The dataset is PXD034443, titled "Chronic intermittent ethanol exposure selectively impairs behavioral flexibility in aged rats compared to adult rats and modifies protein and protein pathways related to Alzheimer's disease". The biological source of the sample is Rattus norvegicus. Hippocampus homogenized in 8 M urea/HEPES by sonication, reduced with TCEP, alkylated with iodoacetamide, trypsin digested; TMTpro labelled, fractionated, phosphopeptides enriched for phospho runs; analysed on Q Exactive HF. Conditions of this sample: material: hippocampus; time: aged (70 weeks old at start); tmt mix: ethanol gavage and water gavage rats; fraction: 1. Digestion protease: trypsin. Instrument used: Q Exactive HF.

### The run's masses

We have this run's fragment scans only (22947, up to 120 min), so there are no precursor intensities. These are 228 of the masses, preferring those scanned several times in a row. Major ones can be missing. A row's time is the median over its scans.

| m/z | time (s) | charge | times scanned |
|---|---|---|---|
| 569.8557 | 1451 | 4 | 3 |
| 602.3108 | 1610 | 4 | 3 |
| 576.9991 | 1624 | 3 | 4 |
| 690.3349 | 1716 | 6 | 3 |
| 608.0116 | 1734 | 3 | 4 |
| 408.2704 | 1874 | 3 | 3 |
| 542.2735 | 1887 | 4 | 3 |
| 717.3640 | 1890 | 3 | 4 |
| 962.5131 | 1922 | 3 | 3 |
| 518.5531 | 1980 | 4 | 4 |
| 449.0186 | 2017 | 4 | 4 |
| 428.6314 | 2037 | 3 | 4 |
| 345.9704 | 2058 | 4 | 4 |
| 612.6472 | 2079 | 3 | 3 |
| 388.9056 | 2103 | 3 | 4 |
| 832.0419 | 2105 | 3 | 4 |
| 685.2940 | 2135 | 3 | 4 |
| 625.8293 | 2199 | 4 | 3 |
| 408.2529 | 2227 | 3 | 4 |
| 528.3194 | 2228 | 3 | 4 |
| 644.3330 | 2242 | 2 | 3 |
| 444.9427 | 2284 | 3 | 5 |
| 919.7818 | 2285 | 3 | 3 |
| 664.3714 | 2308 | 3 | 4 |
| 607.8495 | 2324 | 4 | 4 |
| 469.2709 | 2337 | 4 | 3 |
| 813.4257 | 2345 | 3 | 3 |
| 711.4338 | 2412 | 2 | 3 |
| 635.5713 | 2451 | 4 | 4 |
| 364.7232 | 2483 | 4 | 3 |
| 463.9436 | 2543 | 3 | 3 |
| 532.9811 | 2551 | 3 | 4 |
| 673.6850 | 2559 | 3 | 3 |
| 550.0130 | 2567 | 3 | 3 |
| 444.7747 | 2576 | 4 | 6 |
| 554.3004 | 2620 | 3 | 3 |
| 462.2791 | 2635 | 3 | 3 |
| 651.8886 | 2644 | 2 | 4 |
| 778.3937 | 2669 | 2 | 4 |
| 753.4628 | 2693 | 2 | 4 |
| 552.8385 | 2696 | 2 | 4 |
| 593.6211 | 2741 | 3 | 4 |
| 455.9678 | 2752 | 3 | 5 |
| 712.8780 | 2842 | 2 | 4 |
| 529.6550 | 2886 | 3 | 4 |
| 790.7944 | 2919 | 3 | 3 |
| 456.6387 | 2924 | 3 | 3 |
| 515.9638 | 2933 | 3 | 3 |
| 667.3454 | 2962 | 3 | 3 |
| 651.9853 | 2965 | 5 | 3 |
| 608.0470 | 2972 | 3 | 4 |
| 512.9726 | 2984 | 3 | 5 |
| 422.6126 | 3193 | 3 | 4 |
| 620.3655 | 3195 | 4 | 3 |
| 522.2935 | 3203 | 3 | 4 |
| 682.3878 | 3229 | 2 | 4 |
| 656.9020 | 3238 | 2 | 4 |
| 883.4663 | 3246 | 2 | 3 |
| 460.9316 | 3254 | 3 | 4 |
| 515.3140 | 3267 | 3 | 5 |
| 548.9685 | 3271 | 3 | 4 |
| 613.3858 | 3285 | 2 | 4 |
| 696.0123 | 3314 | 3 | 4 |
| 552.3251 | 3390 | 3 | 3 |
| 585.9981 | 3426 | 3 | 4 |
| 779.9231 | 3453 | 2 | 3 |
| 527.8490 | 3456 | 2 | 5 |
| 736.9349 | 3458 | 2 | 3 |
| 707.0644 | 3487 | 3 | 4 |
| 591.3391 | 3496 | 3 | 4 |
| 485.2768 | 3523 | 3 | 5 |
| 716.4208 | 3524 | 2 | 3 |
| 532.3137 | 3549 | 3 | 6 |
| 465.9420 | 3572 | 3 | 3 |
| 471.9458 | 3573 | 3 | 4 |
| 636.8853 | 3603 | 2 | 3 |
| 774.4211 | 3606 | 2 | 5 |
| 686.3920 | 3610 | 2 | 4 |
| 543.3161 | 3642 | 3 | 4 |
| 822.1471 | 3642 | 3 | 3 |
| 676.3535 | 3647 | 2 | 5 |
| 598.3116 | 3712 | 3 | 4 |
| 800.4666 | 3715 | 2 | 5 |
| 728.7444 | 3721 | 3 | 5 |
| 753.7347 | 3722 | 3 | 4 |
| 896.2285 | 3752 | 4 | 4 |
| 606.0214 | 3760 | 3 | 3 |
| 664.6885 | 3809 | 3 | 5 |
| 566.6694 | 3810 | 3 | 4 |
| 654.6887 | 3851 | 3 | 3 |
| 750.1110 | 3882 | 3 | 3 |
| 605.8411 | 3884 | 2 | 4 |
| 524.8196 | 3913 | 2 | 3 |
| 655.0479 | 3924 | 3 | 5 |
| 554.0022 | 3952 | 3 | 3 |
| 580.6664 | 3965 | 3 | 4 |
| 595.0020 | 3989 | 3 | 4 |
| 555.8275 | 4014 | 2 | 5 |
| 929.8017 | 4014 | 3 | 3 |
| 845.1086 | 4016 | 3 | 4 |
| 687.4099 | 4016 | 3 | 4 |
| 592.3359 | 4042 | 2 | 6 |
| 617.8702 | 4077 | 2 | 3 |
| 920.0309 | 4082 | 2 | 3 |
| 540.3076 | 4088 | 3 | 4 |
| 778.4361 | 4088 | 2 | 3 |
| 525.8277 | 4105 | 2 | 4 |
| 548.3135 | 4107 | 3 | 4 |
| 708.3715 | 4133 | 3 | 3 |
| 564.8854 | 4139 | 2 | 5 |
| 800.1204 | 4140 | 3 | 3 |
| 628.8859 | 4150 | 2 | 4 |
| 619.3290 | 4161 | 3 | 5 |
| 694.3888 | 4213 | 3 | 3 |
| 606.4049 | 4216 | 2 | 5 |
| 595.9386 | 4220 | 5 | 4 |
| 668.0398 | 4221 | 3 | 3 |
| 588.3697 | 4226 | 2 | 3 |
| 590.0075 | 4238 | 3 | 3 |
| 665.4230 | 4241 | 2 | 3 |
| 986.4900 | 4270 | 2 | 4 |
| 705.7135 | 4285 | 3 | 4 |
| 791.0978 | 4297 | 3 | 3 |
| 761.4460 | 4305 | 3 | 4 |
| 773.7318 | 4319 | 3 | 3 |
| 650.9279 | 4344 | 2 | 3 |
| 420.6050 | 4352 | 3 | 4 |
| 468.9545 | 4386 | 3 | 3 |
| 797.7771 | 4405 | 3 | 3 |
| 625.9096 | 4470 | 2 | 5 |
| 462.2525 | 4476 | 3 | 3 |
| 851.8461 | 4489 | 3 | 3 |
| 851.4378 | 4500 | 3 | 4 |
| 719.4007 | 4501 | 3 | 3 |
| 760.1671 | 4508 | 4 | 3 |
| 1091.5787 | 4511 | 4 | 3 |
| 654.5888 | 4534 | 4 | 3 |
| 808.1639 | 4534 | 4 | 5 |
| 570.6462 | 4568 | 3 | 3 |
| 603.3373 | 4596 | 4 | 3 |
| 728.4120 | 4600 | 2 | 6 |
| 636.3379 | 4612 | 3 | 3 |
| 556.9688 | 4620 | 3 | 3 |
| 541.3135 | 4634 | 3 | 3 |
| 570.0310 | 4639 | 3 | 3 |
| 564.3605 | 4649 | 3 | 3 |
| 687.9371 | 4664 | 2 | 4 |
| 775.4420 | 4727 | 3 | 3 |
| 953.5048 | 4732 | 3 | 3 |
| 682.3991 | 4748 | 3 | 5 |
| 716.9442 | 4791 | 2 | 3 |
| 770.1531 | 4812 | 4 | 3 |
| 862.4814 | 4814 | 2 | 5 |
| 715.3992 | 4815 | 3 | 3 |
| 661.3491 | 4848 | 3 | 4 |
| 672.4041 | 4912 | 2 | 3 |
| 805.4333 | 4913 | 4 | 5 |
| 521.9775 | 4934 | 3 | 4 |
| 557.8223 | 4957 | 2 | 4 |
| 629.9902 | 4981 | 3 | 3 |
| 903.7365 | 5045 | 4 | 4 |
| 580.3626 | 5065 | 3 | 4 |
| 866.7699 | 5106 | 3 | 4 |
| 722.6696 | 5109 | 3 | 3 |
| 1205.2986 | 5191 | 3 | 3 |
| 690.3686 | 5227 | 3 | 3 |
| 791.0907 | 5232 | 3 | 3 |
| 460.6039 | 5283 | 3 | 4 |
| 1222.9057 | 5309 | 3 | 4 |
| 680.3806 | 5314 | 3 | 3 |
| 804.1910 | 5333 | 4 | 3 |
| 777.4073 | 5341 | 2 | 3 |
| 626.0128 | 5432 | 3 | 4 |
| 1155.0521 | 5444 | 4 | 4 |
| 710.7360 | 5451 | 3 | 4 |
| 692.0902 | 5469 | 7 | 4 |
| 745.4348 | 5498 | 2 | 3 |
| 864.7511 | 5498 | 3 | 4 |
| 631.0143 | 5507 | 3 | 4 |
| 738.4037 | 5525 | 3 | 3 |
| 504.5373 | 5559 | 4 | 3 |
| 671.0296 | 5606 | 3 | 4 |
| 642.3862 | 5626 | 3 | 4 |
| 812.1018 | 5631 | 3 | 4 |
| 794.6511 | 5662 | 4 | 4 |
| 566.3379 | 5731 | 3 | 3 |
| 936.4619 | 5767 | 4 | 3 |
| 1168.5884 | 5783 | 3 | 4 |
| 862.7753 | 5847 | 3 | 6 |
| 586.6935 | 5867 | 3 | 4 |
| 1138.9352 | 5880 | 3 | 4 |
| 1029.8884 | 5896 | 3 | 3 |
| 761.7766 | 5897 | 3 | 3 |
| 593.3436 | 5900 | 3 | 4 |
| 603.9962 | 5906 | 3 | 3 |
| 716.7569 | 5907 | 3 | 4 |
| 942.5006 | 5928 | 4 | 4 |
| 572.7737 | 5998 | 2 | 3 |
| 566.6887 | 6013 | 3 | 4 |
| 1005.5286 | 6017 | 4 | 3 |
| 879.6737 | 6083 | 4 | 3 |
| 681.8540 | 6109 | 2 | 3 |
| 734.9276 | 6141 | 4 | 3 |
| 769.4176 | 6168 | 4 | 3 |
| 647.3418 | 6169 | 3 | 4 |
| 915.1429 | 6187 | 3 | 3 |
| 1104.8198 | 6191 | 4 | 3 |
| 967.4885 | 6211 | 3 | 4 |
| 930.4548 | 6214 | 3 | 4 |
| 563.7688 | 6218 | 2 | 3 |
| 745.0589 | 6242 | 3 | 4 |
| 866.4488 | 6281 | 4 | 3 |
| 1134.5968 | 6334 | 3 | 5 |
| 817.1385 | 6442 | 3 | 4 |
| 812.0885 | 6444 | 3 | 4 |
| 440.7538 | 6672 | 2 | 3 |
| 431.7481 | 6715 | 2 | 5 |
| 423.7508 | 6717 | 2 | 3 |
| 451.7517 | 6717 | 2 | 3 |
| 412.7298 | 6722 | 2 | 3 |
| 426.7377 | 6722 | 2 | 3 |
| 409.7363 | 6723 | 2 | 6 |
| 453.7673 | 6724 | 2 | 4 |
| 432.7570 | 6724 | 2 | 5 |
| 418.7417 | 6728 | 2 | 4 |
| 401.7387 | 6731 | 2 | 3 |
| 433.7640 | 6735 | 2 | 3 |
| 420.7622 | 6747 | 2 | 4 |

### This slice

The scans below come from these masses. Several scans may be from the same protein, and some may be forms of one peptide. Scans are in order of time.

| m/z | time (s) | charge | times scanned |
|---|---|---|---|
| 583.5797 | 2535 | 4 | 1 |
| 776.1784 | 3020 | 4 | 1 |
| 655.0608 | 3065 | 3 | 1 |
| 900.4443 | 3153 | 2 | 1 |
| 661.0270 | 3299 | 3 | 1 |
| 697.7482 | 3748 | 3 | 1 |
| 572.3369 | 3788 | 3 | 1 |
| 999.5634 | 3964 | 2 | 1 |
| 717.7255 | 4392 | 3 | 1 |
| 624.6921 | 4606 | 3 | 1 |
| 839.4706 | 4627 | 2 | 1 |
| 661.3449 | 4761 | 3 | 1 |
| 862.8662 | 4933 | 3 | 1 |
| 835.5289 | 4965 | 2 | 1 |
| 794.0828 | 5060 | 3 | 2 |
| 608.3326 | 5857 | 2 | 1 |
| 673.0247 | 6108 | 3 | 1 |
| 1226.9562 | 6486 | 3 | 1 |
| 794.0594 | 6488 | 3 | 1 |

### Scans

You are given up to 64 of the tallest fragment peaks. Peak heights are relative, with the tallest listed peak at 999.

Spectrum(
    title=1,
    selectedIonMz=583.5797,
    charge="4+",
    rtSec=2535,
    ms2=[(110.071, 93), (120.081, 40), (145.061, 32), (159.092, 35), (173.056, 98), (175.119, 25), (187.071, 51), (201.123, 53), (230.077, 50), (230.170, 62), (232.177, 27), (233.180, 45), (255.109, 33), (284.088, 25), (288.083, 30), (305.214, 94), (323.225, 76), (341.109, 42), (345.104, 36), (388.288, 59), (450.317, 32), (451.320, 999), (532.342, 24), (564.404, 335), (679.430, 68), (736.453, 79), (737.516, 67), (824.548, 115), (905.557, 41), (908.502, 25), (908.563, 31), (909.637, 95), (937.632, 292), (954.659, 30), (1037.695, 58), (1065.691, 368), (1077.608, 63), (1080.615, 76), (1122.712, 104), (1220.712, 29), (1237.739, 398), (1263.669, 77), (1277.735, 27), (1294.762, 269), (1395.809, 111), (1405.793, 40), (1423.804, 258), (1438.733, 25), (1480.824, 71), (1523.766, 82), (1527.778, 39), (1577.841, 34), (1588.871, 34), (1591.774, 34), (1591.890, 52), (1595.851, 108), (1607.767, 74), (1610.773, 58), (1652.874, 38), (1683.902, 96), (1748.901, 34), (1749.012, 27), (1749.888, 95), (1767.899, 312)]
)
Candidate: (+304.21)-K(+304.21)SIQGDGEGDGDLK(+304.21)
Reliability: confident, 99%
From: Beta-soluble NSF attachment protein (Napb, P85969)
Assignments: 451.320 (y1+) | 564.404 (y2+) | 679.430 (y3+) | 736.453 (y4+) | 908.502 (y6+) | 737.516 (b1+) | 824.548 (b2+) | 937.632 (b3+) | 1065.691 (b4+) | 1122.712 (b5+) | 1237.739 (b6+) | 1294.762 (b7+) | 1423.804 (b8+) | 1480.824 (b9+) | 1595.851 (b10+) | 1652.874 (b11+) | 1767.899 (b12+) | 1220.712 (b6-NH3+) | 1277.735 (b7-NH3+) | 1405.793 (b8-H2O+) | 1577.841 (b10-H2O+) | 1749.888 (b12-H2O+) | 909.637 (a3+) | 1037.695 (a4+) | 1395.809 (a8+) | 145.061 (int GD-CO) | 173.056 (int GD) | 187.071 (int GE) | 201.123 (int SI) | 230.077 (int GDG) | 288.083 (int DGD) | 345.104 (int GDGD) | 305.214 (whole tag)

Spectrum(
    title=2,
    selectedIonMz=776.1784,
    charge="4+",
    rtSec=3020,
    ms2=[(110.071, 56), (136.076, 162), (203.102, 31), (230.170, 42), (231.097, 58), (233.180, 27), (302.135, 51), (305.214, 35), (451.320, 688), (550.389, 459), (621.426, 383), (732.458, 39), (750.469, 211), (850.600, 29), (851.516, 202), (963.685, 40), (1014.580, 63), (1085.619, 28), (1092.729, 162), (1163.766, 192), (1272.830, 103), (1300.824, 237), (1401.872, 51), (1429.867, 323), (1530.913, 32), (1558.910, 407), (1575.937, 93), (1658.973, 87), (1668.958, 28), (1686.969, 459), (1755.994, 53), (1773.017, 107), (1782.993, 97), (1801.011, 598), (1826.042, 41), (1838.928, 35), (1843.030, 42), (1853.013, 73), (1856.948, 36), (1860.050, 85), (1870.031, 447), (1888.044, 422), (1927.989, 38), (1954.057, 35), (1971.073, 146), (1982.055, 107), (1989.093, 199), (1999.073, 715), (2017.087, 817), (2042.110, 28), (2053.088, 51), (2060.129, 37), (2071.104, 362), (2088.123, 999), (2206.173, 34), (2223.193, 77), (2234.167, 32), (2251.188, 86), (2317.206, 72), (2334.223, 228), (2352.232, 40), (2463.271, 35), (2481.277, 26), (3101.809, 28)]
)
Candidate: (+304.21)-K(+304.21)LLEAHEEQNSEAYTEAVK(+304.21)
Reliability: confident, 99%
From: Beta-soluble NSF attachment protein (Napb, P85969)
Assignments: 451.320 (y1+) | 550.389 (y2+) | 621.426 (y3+) | 750.469 (y4+) | 851.516 (y5+) | 1014.580 (y6+) | 1085.619 (y7+) | 850.600 (b2+) | 963.685 (b3+) | 1092.729 (b4+) | 1163.766 (b5+) | 1300.824 (b6+) | 1429.867 (b7+) | 1558.910 (b8+) | 1686.969 (b9+) | 1801.011 (b10+) | 1888.044 (b11+) | 2017.087 (b12+) | 2088.123 (b13+) | 2251.188 (b14+) | 2352.232 (b15+) | 2481.277 (b16+) | 732.458 (y4-H2O+) | 1668.958 (b9-H2O+) | 1782.993 (b10-H2O+) | 1870.031 (b11-H2O+) | 1999.073 (b12-H2O+) | 2071.104 (b13-NH3+) | 2234.167 (b14-NH3+) | 2334.223 (b15-H2O+) | 2463.271 (b16-H2O+) | 1272.830 (a6+) | 1401.872 (a7+) | 1530.913 (a8+) | 1658.973 (a9+) | 1773.017 (a10+) | 1860.050 (a11+) | 1989.093 (a12+) | 2060.129 (a13+) | 2223.193 (a14+) | 203.102 (int TE-CO) | 231.097 (int TE) | 302.135 (int TEA) | 110.071 (immonium H) | 136.076 (immonium Y) | 305.214 (whole tag)

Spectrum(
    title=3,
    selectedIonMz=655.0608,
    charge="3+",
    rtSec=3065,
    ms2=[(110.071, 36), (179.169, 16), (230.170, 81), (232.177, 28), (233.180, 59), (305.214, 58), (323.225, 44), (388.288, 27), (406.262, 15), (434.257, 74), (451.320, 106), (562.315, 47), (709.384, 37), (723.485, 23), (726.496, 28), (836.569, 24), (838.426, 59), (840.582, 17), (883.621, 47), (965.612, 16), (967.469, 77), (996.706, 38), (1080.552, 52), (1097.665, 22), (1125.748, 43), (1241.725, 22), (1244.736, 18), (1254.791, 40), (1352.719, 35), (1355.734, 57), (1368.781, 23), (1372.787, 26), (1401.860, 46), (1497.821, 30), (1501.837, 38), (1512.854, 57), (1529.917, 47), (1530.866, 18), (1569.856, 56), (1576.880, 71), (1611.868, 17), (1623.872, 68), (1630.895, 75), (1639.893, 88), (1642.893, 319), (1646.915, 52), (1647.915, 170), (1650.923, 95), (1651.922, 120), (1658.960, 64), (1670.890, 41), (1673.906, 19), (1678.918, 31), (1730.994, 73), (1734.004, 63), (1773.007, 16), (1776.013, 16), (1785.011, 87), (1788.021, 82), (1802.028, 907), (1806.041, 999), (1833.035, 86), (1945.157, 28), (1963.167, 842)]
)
Candidate: (+304.21)-EQFEELK(+304.21)K(+304.21)
Reliability: fairly confident, 90%
From: Rabenosyn, RAB effector (Rbsn, D3ZL11)
Assignments: 451.320 (y1+) | 883.621 (y2+) | 996.706 (y3+) | 1125.748 (y4+) | 1254.791 (y5+) | 1401.860 (y6+) | 1529.917 (y7+) | 434.257 (b1+) | 562.315 (b2+) | 709.384 (b3+) | 838.426 (b4+) | 967.469 (b5+) | 1080.552 (b6+) | 1512.854 (b7+) | 406.262 (a1+) | 1963.167 (precursor+) | 305.214 (whole tag)

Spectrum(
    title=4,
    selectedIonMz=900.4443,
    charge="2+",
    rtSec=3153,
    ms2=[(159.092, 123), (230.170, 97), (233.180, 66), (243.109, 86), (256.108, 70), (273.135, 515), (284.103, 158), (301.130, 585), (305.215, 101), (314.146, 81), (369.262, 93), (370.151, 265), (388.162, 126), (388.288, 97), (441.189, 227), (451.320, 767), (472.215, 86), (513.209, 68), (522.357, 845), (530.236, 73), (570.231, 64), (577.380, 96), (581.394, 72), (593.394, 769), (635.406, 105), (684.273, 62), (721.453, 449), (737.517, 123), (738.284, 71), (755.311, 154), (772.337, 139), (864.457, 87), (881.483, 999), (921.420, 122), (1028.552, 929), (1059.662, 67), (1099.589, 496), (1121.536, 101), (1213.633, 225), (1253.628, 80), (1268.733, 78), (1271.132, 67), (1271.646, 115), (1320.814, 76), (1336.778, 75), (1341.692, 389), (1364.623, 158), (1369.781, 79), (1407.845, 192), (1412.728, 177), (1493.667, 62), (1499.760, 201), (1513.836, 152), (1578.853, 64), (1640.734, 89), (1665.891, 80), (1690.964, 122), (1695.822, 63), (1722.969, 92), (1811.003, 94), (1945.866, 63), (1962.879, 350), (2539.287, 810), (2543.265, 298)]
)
Candidate: NWSAAGNAFC(+57.02)QAAK(+304.21)
Reliability: confident, 99%
From: Beta-soluble NSF attachment protein (Napb, P85969)
Assignments: 451.320 (y1+) | 522.357 (y2+) | 593.394 (y3+) | 721.453 (y4+) | 881.483 (y5+) | 1028.552 (y6+) | 1099.589 (y7+) | 1213.633 (y8+) | 1341.692 (y10+) | 1412.728 (y11+) | 1499.760 (y12+) | 301.130 (b2+) | 388.162 (b3+) | 530.236 (b5+) | 772.337 (b8+) | 864.457 (y5-NH3+) | 1253.628 (y9-NH3+) | 284.103 (b2-NH3+) | 370.151 (b3-H2O+) | 441.189 (b4-H2O+) | 513.209 (b5-NH3+) | 570.231 (b6-NH3+) | 684.273 (b7-NH3+) | 755.311 (b8-NH3+) | 273.135 (a2+) | 243.109 (int AGN) | 314.146 (int AAGN) | 159.092 (immonium W) | 305.215 (whole tag)

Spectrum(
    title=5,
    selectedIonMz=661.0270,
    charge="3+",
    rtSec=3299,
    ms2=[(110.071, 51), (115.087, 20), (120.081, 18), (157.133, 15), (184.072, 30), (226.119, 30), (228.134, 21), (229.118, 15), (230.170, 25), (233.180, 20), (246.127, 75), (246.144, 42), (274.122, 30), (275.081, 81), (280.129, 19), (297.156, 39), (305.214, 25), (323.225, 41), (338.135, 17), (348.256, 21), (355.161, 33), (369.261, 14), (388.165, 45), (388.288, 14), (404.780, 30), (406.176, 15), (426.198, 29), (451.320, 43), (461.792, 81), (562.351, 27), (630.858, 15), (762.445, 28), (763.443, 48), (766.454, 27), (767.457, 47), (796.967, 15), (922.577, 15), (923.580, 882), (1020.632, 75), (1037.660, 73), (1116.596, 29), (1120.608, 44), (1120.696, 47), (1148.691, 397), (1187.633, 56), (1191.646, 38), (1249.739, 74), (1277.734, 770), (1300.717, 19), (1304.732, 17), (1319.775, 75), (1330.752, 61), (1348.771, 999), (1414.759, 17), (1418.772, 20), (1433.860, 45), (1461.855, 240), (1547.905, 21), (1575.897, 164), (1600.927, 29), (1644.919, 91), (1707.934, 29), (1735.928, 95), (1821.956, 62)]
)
Candidate: (+304.21)-K(+304.21)ADPQEAINC(+57.02)LN
Reliability: confident, 99%
From: Beta-soluble NSF attachment protein (Napb, P85969)
Assignments: 246.144 (y2+) | 406.176 (y3+) | 369.261 (b1++) | 404.780 (b2++) | 923.580 (b3+) | 1020.632 (b4+) | 1148.691 (b5+) | 1277.734 (b6+) | 1348.771 (b7+) | 1461.855 (b8+) | 1575.897 (b9+) | 1735.928 (b10+) | 228.134 (y2-H2O+) | 229.118 (y2-NH3+) | 388.165 (y3-H2O+) | 630.858 (b6-NH3++) | 1330.752 (b7-H2O+) | 1120.696 (a5+) | 1249.739 (a6+) | 1433.860 (a8+) | 1547.905 (a9+) | 1707.934 (a10+) | 226.119 (int PQ) | 246.127 (int C(+57.02)L-CO) | 274.122 (int C(+57.02)L) | 275.081 (int NC(+57.02)) | 355.161 (int PQE) | 426.198 (int PQEA) | 305.214 (whole tag)

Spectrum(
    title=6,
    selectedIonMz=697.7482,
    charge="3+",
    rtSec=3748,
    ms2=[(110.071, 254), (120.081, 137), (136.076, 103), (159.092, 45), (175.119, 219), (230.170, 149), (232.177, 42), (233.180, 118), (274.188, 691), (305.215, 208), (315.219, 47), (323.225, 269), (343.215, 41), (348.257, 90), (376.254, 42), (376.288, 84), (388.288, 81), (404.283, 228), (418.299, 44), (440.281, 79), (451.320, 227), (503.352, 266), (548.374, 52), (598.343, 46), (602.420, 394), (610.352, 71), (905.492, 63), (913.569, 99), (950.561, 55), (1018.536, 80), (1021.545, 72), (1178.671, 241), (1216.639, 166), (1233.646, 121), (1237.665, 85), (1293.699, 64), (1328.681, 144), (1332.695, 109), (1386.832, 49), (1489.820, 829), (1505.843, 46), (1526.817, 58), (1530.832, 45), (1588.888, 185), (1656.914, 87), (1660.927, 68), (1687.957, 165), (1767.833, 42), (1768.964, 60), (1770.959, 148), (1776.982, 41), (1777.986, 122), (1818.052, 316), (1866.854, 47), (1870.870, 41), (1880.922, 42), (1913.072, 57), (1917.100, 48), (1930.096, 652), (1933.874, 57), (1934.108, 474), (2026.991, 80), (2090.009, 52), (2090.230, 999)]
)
Candidate: (+304.21)-VVVPVDVEK(+304.21)EDVR
Reliability: confident, 99%
From: Protein-tyrosine kinase 2-beta (Ptk2b, P70600)
Assignments: 175.119 (y1+) | 274.188 (y2+) | 950.561 (y5+) | 1178.671 (y7+) | 1293.699 (y8+) | 1489.820 (y10+) | 1588.888 (y11+) | 1687.957 (y12+) | 404.283 (b1+) | 503.352 (b2+) | 602.420 (b3+) | 913.569 (b6+) | 1818.052 (b11+) | 376.288 (a1+) | 305.215 (whole tag)

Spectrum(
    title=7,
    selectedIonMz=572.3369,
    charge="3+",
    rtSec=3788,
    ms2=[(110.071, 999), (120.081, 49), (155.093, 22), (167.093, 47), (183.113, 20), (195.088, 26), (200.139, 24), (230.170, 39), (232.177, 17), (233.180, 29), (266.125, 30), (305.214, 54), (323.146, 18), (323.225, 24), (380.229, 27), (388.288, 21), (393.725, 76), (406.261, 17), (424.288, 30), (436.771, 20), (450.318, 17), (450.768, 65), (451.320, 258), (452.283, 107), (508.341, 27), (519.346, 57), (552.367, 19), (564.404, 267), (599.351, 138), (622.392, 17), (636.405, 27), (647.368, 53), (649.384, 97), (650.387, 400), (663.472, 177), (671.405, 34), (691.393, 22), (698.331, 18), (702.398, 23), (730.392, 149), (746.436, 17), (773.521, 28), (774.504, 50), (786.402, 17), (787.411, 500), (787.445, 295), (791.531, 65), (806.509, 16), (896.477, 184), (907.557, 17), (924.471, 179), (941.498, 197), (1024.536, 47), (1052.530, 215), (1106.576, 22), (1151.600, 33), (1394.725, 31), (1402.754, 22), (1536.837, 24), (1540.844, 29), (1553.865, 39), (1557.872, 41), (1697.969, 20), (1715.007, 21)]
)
Candidate: (+304.21)-FFMGHQVLK(+304.21)
Reliability: confident, 99%
From: X-ray repair cross complementing 5 (Xrcc5, A0ABK0LB79)
Assignments: 451.320 (y1+) | 564.404 (y2+) | 663.472 (y3+) | 791.531 (y4+) | 452.283 (b1+) | 599.351 (b2+) | 730.392 (b3+) | 787.411 (b4+) | 924.471 (b5+) | 1052.530 (b6+) | 1151.600 (b7+) | 773.521 (y4-H2O+) | 774.504 (y4-NH3+) | 424.288 (a1+) | 702.398 (a3+) | 896.477 (a5+) | 1024.536 (a6+) | 167.093 (int GH-CO) | 195.088 (int GH) | 266.125 (int HQ) | 323.146 (int GHQ) | 110.071 (immonium H) | 120.081 (immonium F) | 305.214 (whole tag)

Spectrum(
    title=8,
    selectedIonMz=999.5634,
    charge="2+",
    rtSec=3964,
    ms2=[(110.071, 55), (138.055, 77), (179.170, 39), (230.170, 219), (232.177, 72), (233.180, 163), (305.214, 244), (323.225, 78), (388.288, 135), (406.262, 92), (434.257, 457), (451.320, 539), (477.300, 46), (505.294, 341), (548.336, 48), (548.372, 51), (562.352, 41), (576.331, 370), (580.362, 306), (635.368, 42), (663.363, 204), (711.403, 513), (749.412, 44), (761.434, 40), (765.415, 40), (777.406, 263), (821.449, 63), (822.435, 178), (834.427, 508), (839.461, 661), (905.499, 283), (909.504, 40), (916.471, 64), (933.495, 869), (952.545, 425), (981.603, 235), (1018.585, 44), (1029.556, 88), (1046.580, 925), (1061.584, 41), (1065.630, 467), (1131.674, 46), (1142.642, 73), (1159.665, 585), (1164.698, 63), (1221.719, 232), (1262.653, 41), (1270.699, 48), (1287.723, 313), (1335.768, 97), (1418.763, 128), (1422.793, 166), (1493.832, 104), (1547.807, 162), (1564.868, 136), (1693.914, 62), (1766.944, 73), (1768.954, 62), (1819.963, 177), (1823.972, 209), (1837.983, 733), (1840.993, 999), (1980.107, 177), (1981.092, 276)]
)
Candidate: (+304.21)-EAASNGVLIQMEK(+304.21)
Reliability: confident, 99%
From: Cerebellin-1 (Cbln1, P63182)
Assignments: 451.320 (y1+) | 580.362 (y2+) | 711.403 (y3+) | 839.461 (y4+) | 952.545 (y5+) | 1065.630 (y6+) | 1164.698 (y7+) | 1221.719 (y8+) | 1335.768 (y9+) | 1422.793 (y10+) | 1493.832 (y11+) | 1564.868 (y12+) | 434.257 (b1+) | 505.294 (b2+) | 576.331 (b3+) | 663.363 (b4+) | 777.406 (b5+) | 834.427 (b6+) | 933.495 (b7+) | 1046.580 (b8+) | 1159.665 (b9+) | 1287.723 (b10+) | 1418.763 (b11+) | 1547.807 (b12+) | 562.352 (y2-H2O+) | 821.449 (y4-H2O+) | 822.435 (y4-NH3+) | 916.471 (b7-NH3+) | 1029.556 (b8-NH3+) | 1142.642 (b9-NH3+) | 1270.699 (b10-NH3+) | 406.262 (a1+) | 477.300 (a2+) | 548.336 (a3+) | 635.368 (a4+) | 749.412 (a5+) | 905.499 (a7+) | 1018.585 (a8+) | 1131.674 (a9+) | 305.214 (whole tag)

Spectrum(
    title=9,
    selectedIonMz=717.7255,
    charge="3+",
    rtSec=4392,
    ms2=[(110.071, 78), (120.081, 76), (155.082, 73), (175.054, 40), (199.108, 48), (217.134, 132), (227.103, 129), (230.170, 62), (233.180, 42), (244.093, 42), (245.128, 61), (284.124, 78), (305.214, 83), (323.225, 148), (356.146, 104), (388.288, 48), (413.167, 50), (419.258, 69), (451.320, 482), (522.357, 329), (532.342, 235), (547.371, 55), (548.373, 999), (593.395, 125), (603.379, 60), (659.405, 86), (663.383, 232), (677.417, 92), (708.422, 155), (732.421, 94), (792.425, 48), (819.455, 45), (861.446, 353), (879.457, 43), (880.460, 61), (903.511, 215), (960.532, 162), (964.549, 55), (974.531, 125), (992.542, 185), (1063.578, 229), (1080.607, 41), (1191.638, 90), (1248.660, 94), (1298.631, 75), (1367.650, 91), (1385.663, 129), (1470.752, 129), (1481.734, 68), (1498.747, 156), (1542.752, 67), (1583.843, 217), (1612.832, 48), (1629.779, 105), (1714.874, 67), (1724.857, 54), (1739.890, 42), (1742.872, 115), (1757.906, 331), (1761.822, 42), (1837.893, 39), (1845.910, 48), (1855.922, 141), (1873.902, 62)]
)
Candidate: (+304.21)-NLMESLAQGPEEPK(+304.21)
Reliability: confident, 99%
From: mitogen-activated protein kinase kinase kinase (Map3k5, A0A8I6AEL0)
Assignments: 451.320 (y1+) | 548.373 (y2+) | 677.417 (y3+) | 903.511 (y5+) | 960.532 (y6+) | 419.258 (b1+) | 532.342 (b2+) | 663.383 (b3+) | 792.425 (b4+) | 879.457 (b5+) | 992.542 (b6+) | 1063.578 (b7+) | 1191.638 (b8+) | 1248.660 (b9+) | 659.405 (y3-H2O+) | 861.446 (b5-H2O+) | 974.531 (b6-H2O+) | 964.549 (a6+) | 155.082 (int GP) | 199.108 (int PE-CO) | 227.103 (int PE) | 284.124 (int GPE) | 356.146 (int PEE) | 413.167 (int GPEE) | 305.214 (whole tag)

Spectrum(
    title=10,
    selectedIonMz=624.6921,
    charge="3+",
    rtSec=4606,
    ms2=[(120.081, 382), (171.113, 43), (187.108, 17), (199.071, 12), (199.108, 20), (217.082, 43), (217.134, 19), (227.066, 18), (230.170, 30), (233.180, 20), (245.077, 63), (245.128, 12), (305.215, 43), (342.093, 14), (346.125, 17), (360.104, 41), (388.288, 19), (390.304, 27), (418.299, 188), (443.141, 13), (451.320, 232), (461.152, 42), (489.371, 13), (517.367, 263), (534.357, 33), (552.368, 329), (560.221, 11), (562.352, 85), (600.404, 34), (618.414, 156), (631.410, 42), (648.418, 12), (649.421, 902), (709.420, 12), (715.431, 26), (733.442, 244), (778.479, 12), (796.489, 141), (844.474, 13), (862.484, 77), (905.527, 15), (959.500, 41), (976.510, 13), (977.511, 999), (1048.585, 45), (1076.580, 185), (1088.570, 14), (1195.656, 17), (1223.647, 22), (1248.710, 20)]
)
Candidate: (+304.21)-LVTDEDVFPTK(+304.21)
Reliability: confident, 99%
From: MOB kinase activator 2 (Mob2, A0ABK0LBN8)
Assignments: 451.320 (y1+) | 552.368 (y2+) | 649.421 (y3+) | 796.489 (y4+) | 418.299 (b1+) | 517.367 (b2+) | 618.414 (b3+) | 733.442 (b4+) | 862.484 (b5+) | 977.511 (b6+) | 1076.580 (b7+) | 1223.647 (b8+) | 534.357 (y2-H2O+) | 631.410 (y3-H2O+) | 778.479 (y4-H2O+) | 600.404 (b3-H2O+) | 715.431 (b4-H2O+) | 844.474 (b5-H2O+) | 959.500 (b6-H2O+) | 390.304 (a1+) | 489.371 (a2+) | 1048.585 (a7+) | 1195.656 (a8+) | 171.113 (int PT-CO) | 199.071 (int TD-H2O) | 199.108 (int PT) | 217.082 (int TD) | 217.134 (int FP-CO) | 227.066 (int DE-H2O) | 245.077 (int DE) | 245.128 (int FP) | 342.093 (int DED-H2O) | 346.125 (int TDE) | 360.104 (int DED) | 461.152 (int TDED) | 120.081 (immonium F) | 305.215 (whole tag)

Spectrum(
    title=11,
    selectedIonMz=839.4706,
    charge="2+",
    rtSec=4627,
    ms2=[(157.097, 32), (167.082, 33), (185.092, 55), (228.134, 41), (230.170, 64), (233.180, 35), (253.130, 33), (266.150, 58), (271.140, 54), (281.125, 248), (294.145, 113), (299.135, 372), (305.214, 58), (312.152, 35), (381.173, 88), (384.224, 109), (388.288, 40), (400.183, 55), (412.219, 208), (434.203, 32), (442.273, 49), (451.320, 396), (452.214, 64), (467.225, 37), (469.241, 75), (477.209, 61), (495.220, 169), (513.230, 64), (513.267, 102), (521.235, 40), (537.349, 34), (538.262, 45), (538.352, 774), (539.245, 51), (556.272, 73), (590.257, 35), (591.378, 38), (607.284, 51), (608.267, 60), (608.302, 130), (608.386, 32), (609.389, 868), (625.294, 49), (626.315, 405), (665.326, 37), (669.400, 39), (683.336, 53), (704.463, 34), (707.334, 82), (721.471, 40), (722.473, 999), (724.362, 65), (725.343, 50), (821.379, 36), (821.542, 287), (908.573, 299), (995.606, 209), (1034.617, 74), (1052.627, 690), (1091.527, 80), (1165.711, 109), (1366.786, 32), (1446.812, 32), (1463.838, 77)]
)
Candidate: (+42.01)-ATPSNLGSSVLASK(+304.21)
Reliability: confident, 99%
From: Phosphatidylinositol 5-phosphate 4-kinase type-2 alpha (Pip4k2a, Q9R0I8)
Assignments: 451.320 (y1+) | 538.352 (y2+) | 609.389 (y3+) | 722.473 (y4+) | 821.542 (y5+) | 908.573 (y6+) | 995.606 (y7+) | 1052.627 (y8+) | 1165.711 (y9+) | 1366.786 (y11+) | 1463.838 (y12+) | 312.152 (b3+) | 513.230 (b5+) | 626.315 (b6+) | 683.336 (b7+) | 591.378 (y3-H2O+) | 704.463 (y4-H2O+) | 1034.617 (y8-H2O+) | 1446.812 (y12-NH3+) | 294.145 (b3-H2O+) | 381.173 (b4-H2O+) | 495.220 (b5-H2O+) | 608.302 (b6-H2O+) | 665.326 (b7-H2O+) | 157.097 (int PS-CO) | 167.082 (int PS-H2O) | 185.092 (int PS) | 228.134 (int NL) | 281.125 (int PSN-H2O) | 299.135 (int PSN) | 400.183 (int TPSN) | 412.219 (int PSNL) | 469.241 (int PSNLG) | 556.272 (int PSNLGS) | 305.214 (whole tag)

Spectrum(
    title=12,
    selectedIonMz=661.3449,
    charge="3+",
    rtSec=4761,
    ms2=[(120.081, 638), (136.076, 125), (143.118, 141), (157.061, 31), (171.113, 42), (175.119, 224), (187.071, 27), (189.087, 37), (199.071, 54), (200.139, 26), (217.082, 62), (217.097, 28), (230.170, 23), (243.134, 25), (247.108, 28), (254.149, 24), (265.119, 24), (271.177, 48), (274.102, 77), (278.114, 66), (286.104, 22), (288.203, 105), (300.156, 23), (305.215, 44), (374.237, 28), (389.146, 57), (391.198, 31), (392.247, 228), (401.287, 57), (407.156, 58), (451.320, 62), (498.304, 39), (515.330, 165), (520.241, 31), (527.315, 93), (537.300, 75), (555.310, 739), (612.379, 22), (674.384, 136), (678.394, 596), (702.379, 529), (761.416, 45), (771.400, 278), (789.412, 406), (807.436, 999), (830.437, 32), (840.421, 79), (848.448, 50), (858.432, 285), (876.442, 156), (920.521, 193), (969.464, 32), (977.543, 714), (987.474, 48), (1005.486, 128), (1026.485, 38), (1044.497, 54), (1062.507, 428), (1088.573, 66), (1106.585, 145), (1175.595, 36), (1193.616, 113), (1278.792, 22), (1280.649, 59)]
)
Candidate: (+304.21)-SYFSSEGIEYNIIR
Reliability: confident, 99%
From: Glucosylceramidase (Gba1, B2RYC9)
Assignments: 175.119 (y1+) | 288.203 (y2+) | 401.287 (y3+) | 515.330 (y4+) | 678.394 (y5+) | 807.436 (y6+) | 920.521 (y7+) | 977.543 (y8+) | 1106.585 (y9+) | 1193.616 (y10+) | 1280.649 (y11+) | 392.247 (b1+) | 555.310 (b2+) | 702.379 (b3+) | 789.412 (b4+) | 876.442 (b5+) | 1005.486 (b6+) | 1062.507 (b7+) | 1175.595 (b8+) | 271.177 (y2-NH3+) | 498.304 (y4-NH3+) | 1088.573 (y9-H2O+) | 537.300 (b2-H2O+) | 771.400 (b4-H2O+) | 858.432 (b5-H2O+) | 987.474 (b6-H2O+) | 1044.497 (b7-H2O+) | 527.315 (a2+) | 674.384 (a3+) | 761.416 (a4+) | 848.448 (a5+) | 143.118 (int GI-CO) | 171.113 (int GI) | 187.071 (int EG) | 189.087 (int SE-CO) | 199.071 (int SE-H2O) | 217.082 (int SE) | 243.134 (int IE) | 274.102 (int SEG) | 278.114 (int YN) | 300.156 (int EGI) | 389.146 (int EYN-H2O) | 391.198 (int YNI) | 407.156 (int EYN) | 520.241 (int IEYN) | 120.081 (immonium F) | 136.076 (immonium Y) | 305.215 (whole tag)

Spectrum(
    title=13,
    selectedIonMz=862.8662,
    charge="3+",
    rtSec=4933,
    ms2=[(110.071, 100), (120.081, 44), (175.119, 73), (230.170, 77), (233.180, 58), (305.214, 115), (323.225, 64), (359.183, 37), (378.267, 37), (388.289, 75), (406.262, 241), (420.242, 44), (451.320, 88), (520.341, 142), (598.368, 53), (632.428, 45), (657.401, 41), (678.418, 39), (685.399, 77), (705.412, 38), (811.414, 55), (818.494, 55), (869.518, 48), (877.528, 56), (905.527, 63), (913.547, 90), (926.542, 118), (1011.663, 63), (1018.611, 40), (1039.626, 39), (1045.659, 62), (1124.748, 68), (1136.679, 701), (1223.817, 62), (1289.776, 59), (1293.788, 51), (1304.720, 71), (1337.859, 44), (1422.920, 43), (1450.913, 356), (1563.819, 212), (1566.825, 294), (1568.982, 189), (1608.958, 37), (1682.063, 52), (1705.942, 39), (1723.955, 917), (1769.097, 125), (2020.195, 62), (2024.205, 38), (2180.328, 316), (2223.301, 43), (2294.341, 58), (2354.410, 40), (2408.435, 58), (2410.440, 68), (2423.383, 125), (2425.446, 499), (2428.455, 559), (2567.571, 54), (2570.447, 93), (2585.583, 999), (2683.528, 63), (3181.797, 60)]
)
Candidate: (+304.21)-TPTTLSIK(+304.21)PLGAISPVLNR
Reliability: confident, 99%
From: PDZ domain-containing protein 8 (Pdzd8, D3ZXY2)
Assignments: 175.119 (y1+) | 598.368 (y5+) | 685.399 (y6+) | 869.518 (y8+) | 926.542 (y9+) | 1039.626 (y10+) | 1136.679 (y11+) | 1568.982 (y12+) | 1682.063 (y13+) | 1769.097 (y14+) | 406.262 (b1+) | 705.412 (b4+) | 818.494 (b5+) | 905.527 (b6+) | 1018.611 (b7+) | 1450.913 (b8+) | 378.267 (a1+) | 877.528 (a6+) | 1422.920 (a8+) | 1293.788 (precursor++) | 305.214 (whole tag)

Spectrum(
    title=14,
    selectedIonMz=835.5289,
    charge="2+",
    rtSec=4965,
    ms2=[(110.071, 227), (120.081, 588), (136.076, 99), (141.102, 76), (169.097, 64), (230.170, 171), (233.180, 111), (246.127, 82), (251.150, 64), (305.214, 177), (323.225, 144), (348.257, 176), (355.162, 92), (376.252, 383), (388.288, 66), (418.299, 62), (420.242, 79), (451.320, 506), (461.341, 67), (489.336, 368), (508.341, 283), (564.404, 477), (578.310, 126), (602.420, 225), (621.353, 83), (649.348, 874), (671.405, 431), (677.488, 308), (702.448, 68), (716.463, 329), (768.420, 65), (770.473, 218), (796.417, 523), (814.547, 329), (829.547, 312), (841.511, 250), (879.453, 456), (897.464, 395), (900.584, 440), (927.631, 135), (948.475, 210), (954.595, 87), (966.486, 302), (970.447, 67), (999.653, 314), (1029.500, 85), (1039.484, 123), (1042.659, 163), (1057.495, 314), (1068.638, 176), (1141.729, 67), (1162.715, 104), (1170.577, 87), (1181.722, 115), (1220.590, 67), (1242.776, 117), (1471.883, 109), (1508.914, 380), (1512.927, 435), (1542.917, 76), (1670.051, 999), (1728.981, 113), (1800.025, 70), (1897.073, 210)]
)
Candidate: (+304.21)-AIINLAVYGK(+304.21)
Reliability: confident, 99%
From: Carboxypeptidase Q (Cpq, Q6IRK9)
Assignments: 451.320 (y1+) | 508.341 (y2+) | 671.405 (y3+) | 770.473 (y4+) | 841.511 (y5+) | 954.595 (y6+) | 1068.638 (y7+) | 1181.722 (y8+) | 376.252 (b1+) | 489.336 (b2+) | 602.420 (b3+) | 716.463 (b4+) | 829.547 (b5+) | 900.584 (b6+) | 999.653 (b7+) | 1162.715 (b8+) | 348.257 (a1+) | 461.341 (a2+) | 1670.051 (precursor+) | 136.076 (immonium Y) | 305.214 (whole tag)

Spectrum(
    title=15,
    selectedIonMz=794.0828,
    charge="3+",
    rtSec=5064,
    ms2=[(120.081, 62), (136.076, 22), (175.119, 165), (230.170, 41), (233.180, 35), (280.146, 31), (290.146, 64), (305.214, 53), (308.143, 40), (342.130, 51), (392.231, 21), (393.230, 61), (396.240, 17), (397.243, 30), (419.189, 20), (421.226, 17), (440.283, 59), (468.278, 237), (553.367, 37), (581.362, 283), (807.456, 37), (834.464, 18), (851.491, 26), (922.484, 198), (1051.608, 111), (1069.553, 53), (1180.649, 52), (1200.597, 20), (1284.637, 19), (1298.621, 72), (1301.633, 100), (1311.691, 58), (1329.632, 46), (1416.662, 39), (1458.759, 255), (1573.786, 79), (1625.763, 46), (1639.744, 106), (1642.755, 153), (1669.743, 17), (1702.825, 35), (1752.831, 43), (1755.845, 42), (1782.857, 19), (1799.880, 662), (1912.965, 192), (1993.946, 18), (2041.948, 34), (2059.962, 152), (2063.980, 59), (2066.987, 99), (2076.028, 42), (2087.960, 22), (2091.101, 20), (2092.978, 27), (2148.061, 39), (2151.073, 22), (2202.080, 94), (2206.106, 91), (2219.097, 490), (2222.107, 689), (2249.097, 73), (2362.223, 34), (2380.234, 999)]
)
Candidate: (+304.21)-YLPEDFMESLK(+304.21)EDR
Reliability: confident, 99%
From: Protein-tyrosine kinase 2-beta (Ptk2b, P70600)
Assignments: 175.119 (y1+) | 290.146 (y2+) | 419.189 (y3+) | 851.491 (y4+) | 1051.608 (y6+) | 1180.649 (y7+) | 1311.691 (y8+) | 1458.759 (y9+) | 1573.786 (y10+) | 1702.825 (y11+) | 1799.880 (y12+) | 1912.965 (y13+) | 468.278 (b1+) | 581.362 (b2+) | 807.456 (b4+) | 922.484 (b5+) | 1069.553 (b6+) | 1200.597 (b7+) | 1329.632 (b8+) | 1416.662 (b9+) | 2091.101 (b12+) | 2206.106 (b13+) | 834.464 (y4-NH3+) | 1782.857 (y12-NH3+) | 440.283 (a1+) | 553.367 (a2+) | 1301.633 (a8+) | 2380.234 (precursor+) | 342.130 (int PED) | 120.081 (immonium F) | 136.076 (immonium Y) | 305.214 (whole tag)

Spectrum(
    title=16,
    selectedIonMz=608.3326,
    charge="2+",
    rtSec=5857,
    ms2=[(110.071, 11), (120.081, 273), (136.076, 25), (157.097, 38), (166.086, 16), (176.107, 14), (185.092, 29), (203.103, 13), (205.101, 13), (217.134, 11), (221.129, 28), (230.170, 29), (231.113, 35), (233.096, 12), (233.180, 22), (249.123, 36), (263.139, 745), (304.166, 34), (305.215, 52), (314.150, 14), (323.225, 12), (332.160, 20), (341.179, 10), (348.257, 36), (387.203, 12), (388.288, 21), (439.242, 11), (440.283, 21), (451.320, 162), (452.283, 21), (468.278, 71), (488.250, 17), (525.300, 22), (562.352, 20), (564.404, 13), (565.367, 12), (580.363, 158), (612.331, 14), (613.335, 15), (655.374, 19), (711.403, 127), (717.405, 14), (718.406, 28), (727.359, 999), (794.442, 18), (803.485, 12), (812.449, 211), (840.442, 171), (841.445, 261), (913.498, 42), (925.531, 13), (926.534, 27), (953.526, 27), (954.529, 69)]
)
Candidate: (+304.21)-YGSDIIPF
Reliability: confident, 99%
From: X-ray repair cross complementing 5 (Xrcc5, A0ABK0LB79)
Assignments: 166.086 (y1+) | 263.139 (y2+) | 468.278 (b1+) | 525.300 (b2+) | 612.331 (b3+) | 727.359 (b4+) | 840.442 (b5+) | 953.526 (b6+) | 440.283 (a1+) | 812.449 (a5+) | 925.531 (a6+) | 120.081 (immonium F) | 136.076 (immonium Y) | 305.215 (whole tag)

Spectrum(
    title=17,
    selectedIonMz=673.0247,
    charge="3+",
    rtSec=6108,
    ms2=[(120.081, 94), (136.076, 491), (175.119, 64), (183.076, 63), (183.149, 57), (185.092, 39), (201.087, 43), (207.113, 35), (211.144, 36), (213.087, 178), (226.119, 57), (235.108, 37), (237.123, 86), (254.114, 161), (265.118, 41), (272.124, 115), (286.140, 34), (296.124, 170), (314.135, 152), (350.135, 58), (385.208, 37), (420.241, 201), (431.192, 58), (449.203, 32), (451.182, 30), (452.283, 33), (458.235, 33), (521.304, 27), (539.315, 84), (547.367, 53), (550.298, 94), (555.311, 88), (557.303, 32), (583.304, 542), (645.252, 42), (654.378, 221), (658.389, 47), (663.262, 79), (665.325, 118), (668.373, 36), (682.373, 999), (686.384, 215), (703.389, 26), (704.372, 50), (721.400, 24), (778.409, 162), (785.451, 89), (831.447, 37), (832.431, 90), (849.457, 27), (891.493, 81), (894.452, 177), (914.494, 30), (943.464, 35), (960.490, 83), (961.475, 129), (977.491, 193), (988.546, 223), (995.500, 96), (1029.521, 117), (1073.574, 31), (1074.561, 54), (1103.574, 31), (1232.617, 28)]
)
Candidate: (+304.21)-FSFVEDPLIDFEVR
Reliability: confident, 99%
From: PDZ domain-containing protein 8 (Pdzd8, D3ZXY2)
Assignments: 175.119 (y1+) | 550.298 (y4+) | 665.325 (y5+) | 778.409 (y6+) | 891.493 (y7+) | 988.546 (y8+) | 1103.574 (y9+) | 1232.617 (y10+) | 452.283 (b1+) | 539.315 (b2+) | 686.384 (b3+) | 785.451 (b4+) | 914.494 (b5+) | 1029.521 (b6+) | 521.304 (b2-H2O+) | 668.373 (b3-H2O+) | 658.389 (a3+) | 120.081 (immonium F)

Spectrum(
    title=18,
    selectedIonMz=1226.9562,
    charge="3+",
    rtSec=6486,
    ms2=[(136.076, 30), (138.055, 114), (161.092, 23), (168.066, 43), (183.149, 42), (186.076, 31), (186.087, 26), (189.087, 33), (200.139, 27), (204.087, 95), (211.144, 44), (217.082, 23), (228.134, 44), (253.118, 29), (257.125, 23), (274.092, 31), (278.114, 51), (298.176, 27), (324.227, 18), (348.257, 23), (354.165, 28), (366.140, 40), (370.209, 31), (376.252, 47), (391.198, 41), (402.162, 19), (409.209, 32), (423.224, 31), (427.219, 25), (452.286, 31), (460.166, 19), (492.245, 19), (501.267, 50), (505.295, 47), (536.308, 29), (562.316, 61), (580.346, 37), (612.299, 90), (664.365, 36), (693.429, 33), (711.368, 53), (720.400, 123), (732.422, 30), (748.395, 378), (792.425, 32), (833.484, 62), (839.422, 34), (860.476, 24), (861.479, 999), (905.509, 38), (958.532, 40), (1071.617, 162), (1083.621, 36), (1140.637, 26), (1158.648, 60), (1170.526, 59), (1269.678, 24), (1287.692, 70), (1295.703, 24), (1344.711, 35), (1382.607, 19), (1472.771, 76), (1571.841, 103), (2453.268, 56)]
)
Candidate: (+304.21)-AEGWLPLSEGQVQSEDPDPLLQQIYNITSF
Reliability: fairly confident, 90%
From: Rabenosyn, RAB effector (Rbsn, D3ZL11)
Assignments: 253.118 (y2+) | 354.165 (y3+) | 376.252 (b1+) | 505.295 (b2+) | 562.316 (b3+) | 748.395 (b4+) | 861.479 (b5+) | 958.532 (b6+) | 1071.617 (b7+) | 1158.648 (b8+) | 1287.692 (b9+) | 1344.711 (b10+) | 1472.771 (b11+) | 1571.841 (b12+) | 839.422 (y7-H2O+) | 1140.637 (b8-H2O+) | 1269.678 (b9-H2O+) | 348.257 (a1+) | 720.400 (a4+) | 833.484 (a5+) | 161.092 (int TS-CO) | 183.149 (int LP-CO) | 186.087 (int GQ) | 189.087 (int TS) | 200.139 (int QV-CO) | 211.144 (int LP) | 217.082 (int SE) | 228.134 (int QV) | 257.125 (int QQ) | 278.114 (int YN) | 298.176 (int PLS) | 324.227 (int LPL) | 370.209 (int LQQ) | 391.198 (int IYN) | 402.162 (int SEGQ) | 423.224 (int PDPL) | 427.219 (int PLSE) | 452.286 (int PLLQ) | 460.166 (int QSED) | 492.245 (int YNIT) | 536.308 (int PDPLL) | 580.346 (int PLLQQ) | 612.299 (int PLSEGQ) | 664.365 (int PDPLLQ) | 693.429 (int PLLQQI) | 136.076 (immonium Y)

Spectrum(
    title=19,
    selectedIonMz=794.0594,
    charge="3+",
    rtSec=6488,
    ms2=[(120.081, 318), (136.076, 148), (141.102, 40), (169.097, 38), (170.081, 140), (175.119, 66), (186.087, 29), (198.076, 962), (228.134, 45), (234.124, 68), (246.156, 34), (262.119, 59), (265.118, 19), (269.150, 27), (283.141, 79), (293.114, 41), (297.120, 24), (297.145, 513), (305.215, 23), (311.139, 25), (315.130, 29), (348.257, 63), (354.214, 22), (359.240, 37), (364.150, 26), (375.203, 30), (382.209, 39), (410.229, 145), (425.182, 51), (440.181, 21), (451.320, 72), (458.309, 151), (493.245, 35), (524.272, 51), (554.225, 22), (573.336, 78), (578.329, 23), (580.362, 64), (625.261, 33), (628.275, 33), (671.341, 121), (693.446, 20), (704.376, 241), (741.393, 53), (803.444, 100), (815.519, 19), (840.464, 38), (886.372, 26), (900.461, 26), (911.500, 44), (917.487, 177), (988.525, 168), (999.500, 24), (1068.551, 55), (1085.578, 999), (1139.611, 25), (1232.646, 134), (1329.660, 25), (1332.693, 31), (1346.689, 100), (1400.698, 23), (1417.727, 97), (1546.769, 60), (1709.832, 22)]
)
Candidate: no reliable match

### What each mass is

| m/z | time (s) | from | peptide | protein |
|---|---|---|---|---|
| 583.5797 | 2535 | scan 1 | (+304.21)-K(+304.21)SIQGDGEGDGDLK(+304.21) | Napb |
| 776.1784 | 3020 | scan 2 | (+304.21)-K(+304.21)LLEAHEEQNSEAYTEAVK(+304.21) | Napb |
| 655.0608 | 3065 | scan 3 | (+304.21)-EQFEELK(+304.21)K(+304.21) | Rbsn |
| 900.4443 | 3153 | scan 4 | NWSAAGNAFC(+57.02)QAAK(+304.21) | Napb |
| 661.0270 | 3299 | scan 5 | (+304.21)-K(+304.21)ADPQEAINC(+57.02)LN | Napb |
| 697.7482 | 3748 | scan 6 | (+304.21)-VVVPVDVEK(+304.21)EDVR | Ptk2b |
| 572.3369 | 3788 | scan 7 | (+304.21)-FFMGHQVLK(+304.21) | Xrcc5 |
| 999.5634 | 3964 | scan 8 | (+304.21)-EAASNGVLIQMEK(+304.21) | Cbln1 |
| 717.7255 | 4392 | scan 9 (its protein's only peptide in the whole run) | (+304.21)-NLMESLAQGPEEPK(+304.21) | Map3k5 (rests on one peptide) |
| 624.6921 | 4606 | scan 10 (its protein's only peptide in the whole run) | (+304.21)-LVTDEDVFPTK(+304.21) | Mob2 (rests on one peptide) |
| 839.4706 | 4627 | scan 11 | (+42.01)-ATPSNLGSSVLASK(+304.21) | Pip4k2a |
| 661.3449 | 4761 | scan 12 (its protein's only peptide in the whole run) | (+304.21)-SYFSSEGIEYNIIR | Gba1 (rests on one peptide) |
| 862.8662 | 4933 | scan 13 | (+304.21)-TPTTLSIK(+304.21)PLGAISPVLNR | Pdzd8 |
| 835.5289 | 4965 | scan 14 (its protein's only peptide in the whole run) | (+304.21)-AIINLAVYGK(+304.21) | Cpq (rests on one peptide) |
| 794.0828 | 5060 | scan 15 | (+304.21)-YLPEDFMESLK(+304.21)EDR | Ptk2b |
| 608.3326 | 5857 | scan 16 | (+304.21)-YGSDIIPF | Xrcc5 |
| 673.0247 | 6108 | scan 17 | (+304.21)-FSFVEDPLIDFEVR | Pdzd8 |
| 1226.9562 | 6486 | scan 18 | (+304.21)-AEGWLPLSEGQVQSEDPDPLLQQIYNITSF | Rbsn |
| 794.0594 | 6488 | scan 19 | no label | - |

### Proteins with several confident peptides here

- Scans 1, 2, 4 and 5: 4 peptides of Beta-soluble NSF attachment protein (Napb, P85969). These scans cover residues 57-70, 94-105, 245-263 and 284-297 of its 297 residues.
- Scans 3 and 18: 2 peptides of Rabenosyn, RAB effector (Rbsn, D3ZL11). These scans cover residues 379-386 and 439-468 of its 783 residues.
- Scans 6 and 15: 2 peptides of Protein-tyrosine kinase 2-beta (Ptk2b, P70600). These scans cover residues 27-39 and 135-148 of its 1009 residues.
- Scans 7 and 16: 2 peptides of X-ray repair cross complementing 5 (Xrcc5, A0ABK0LB79). These scans cover residues 460-467 and 499-507 of its 876 residues.
- Scans 13 and 17: 2 peptides of PDZ domain-containing protein 8 (Pdzd8, D3ZXY2). These scans cover residues 242-255 and 524-542 of its 1152 residues.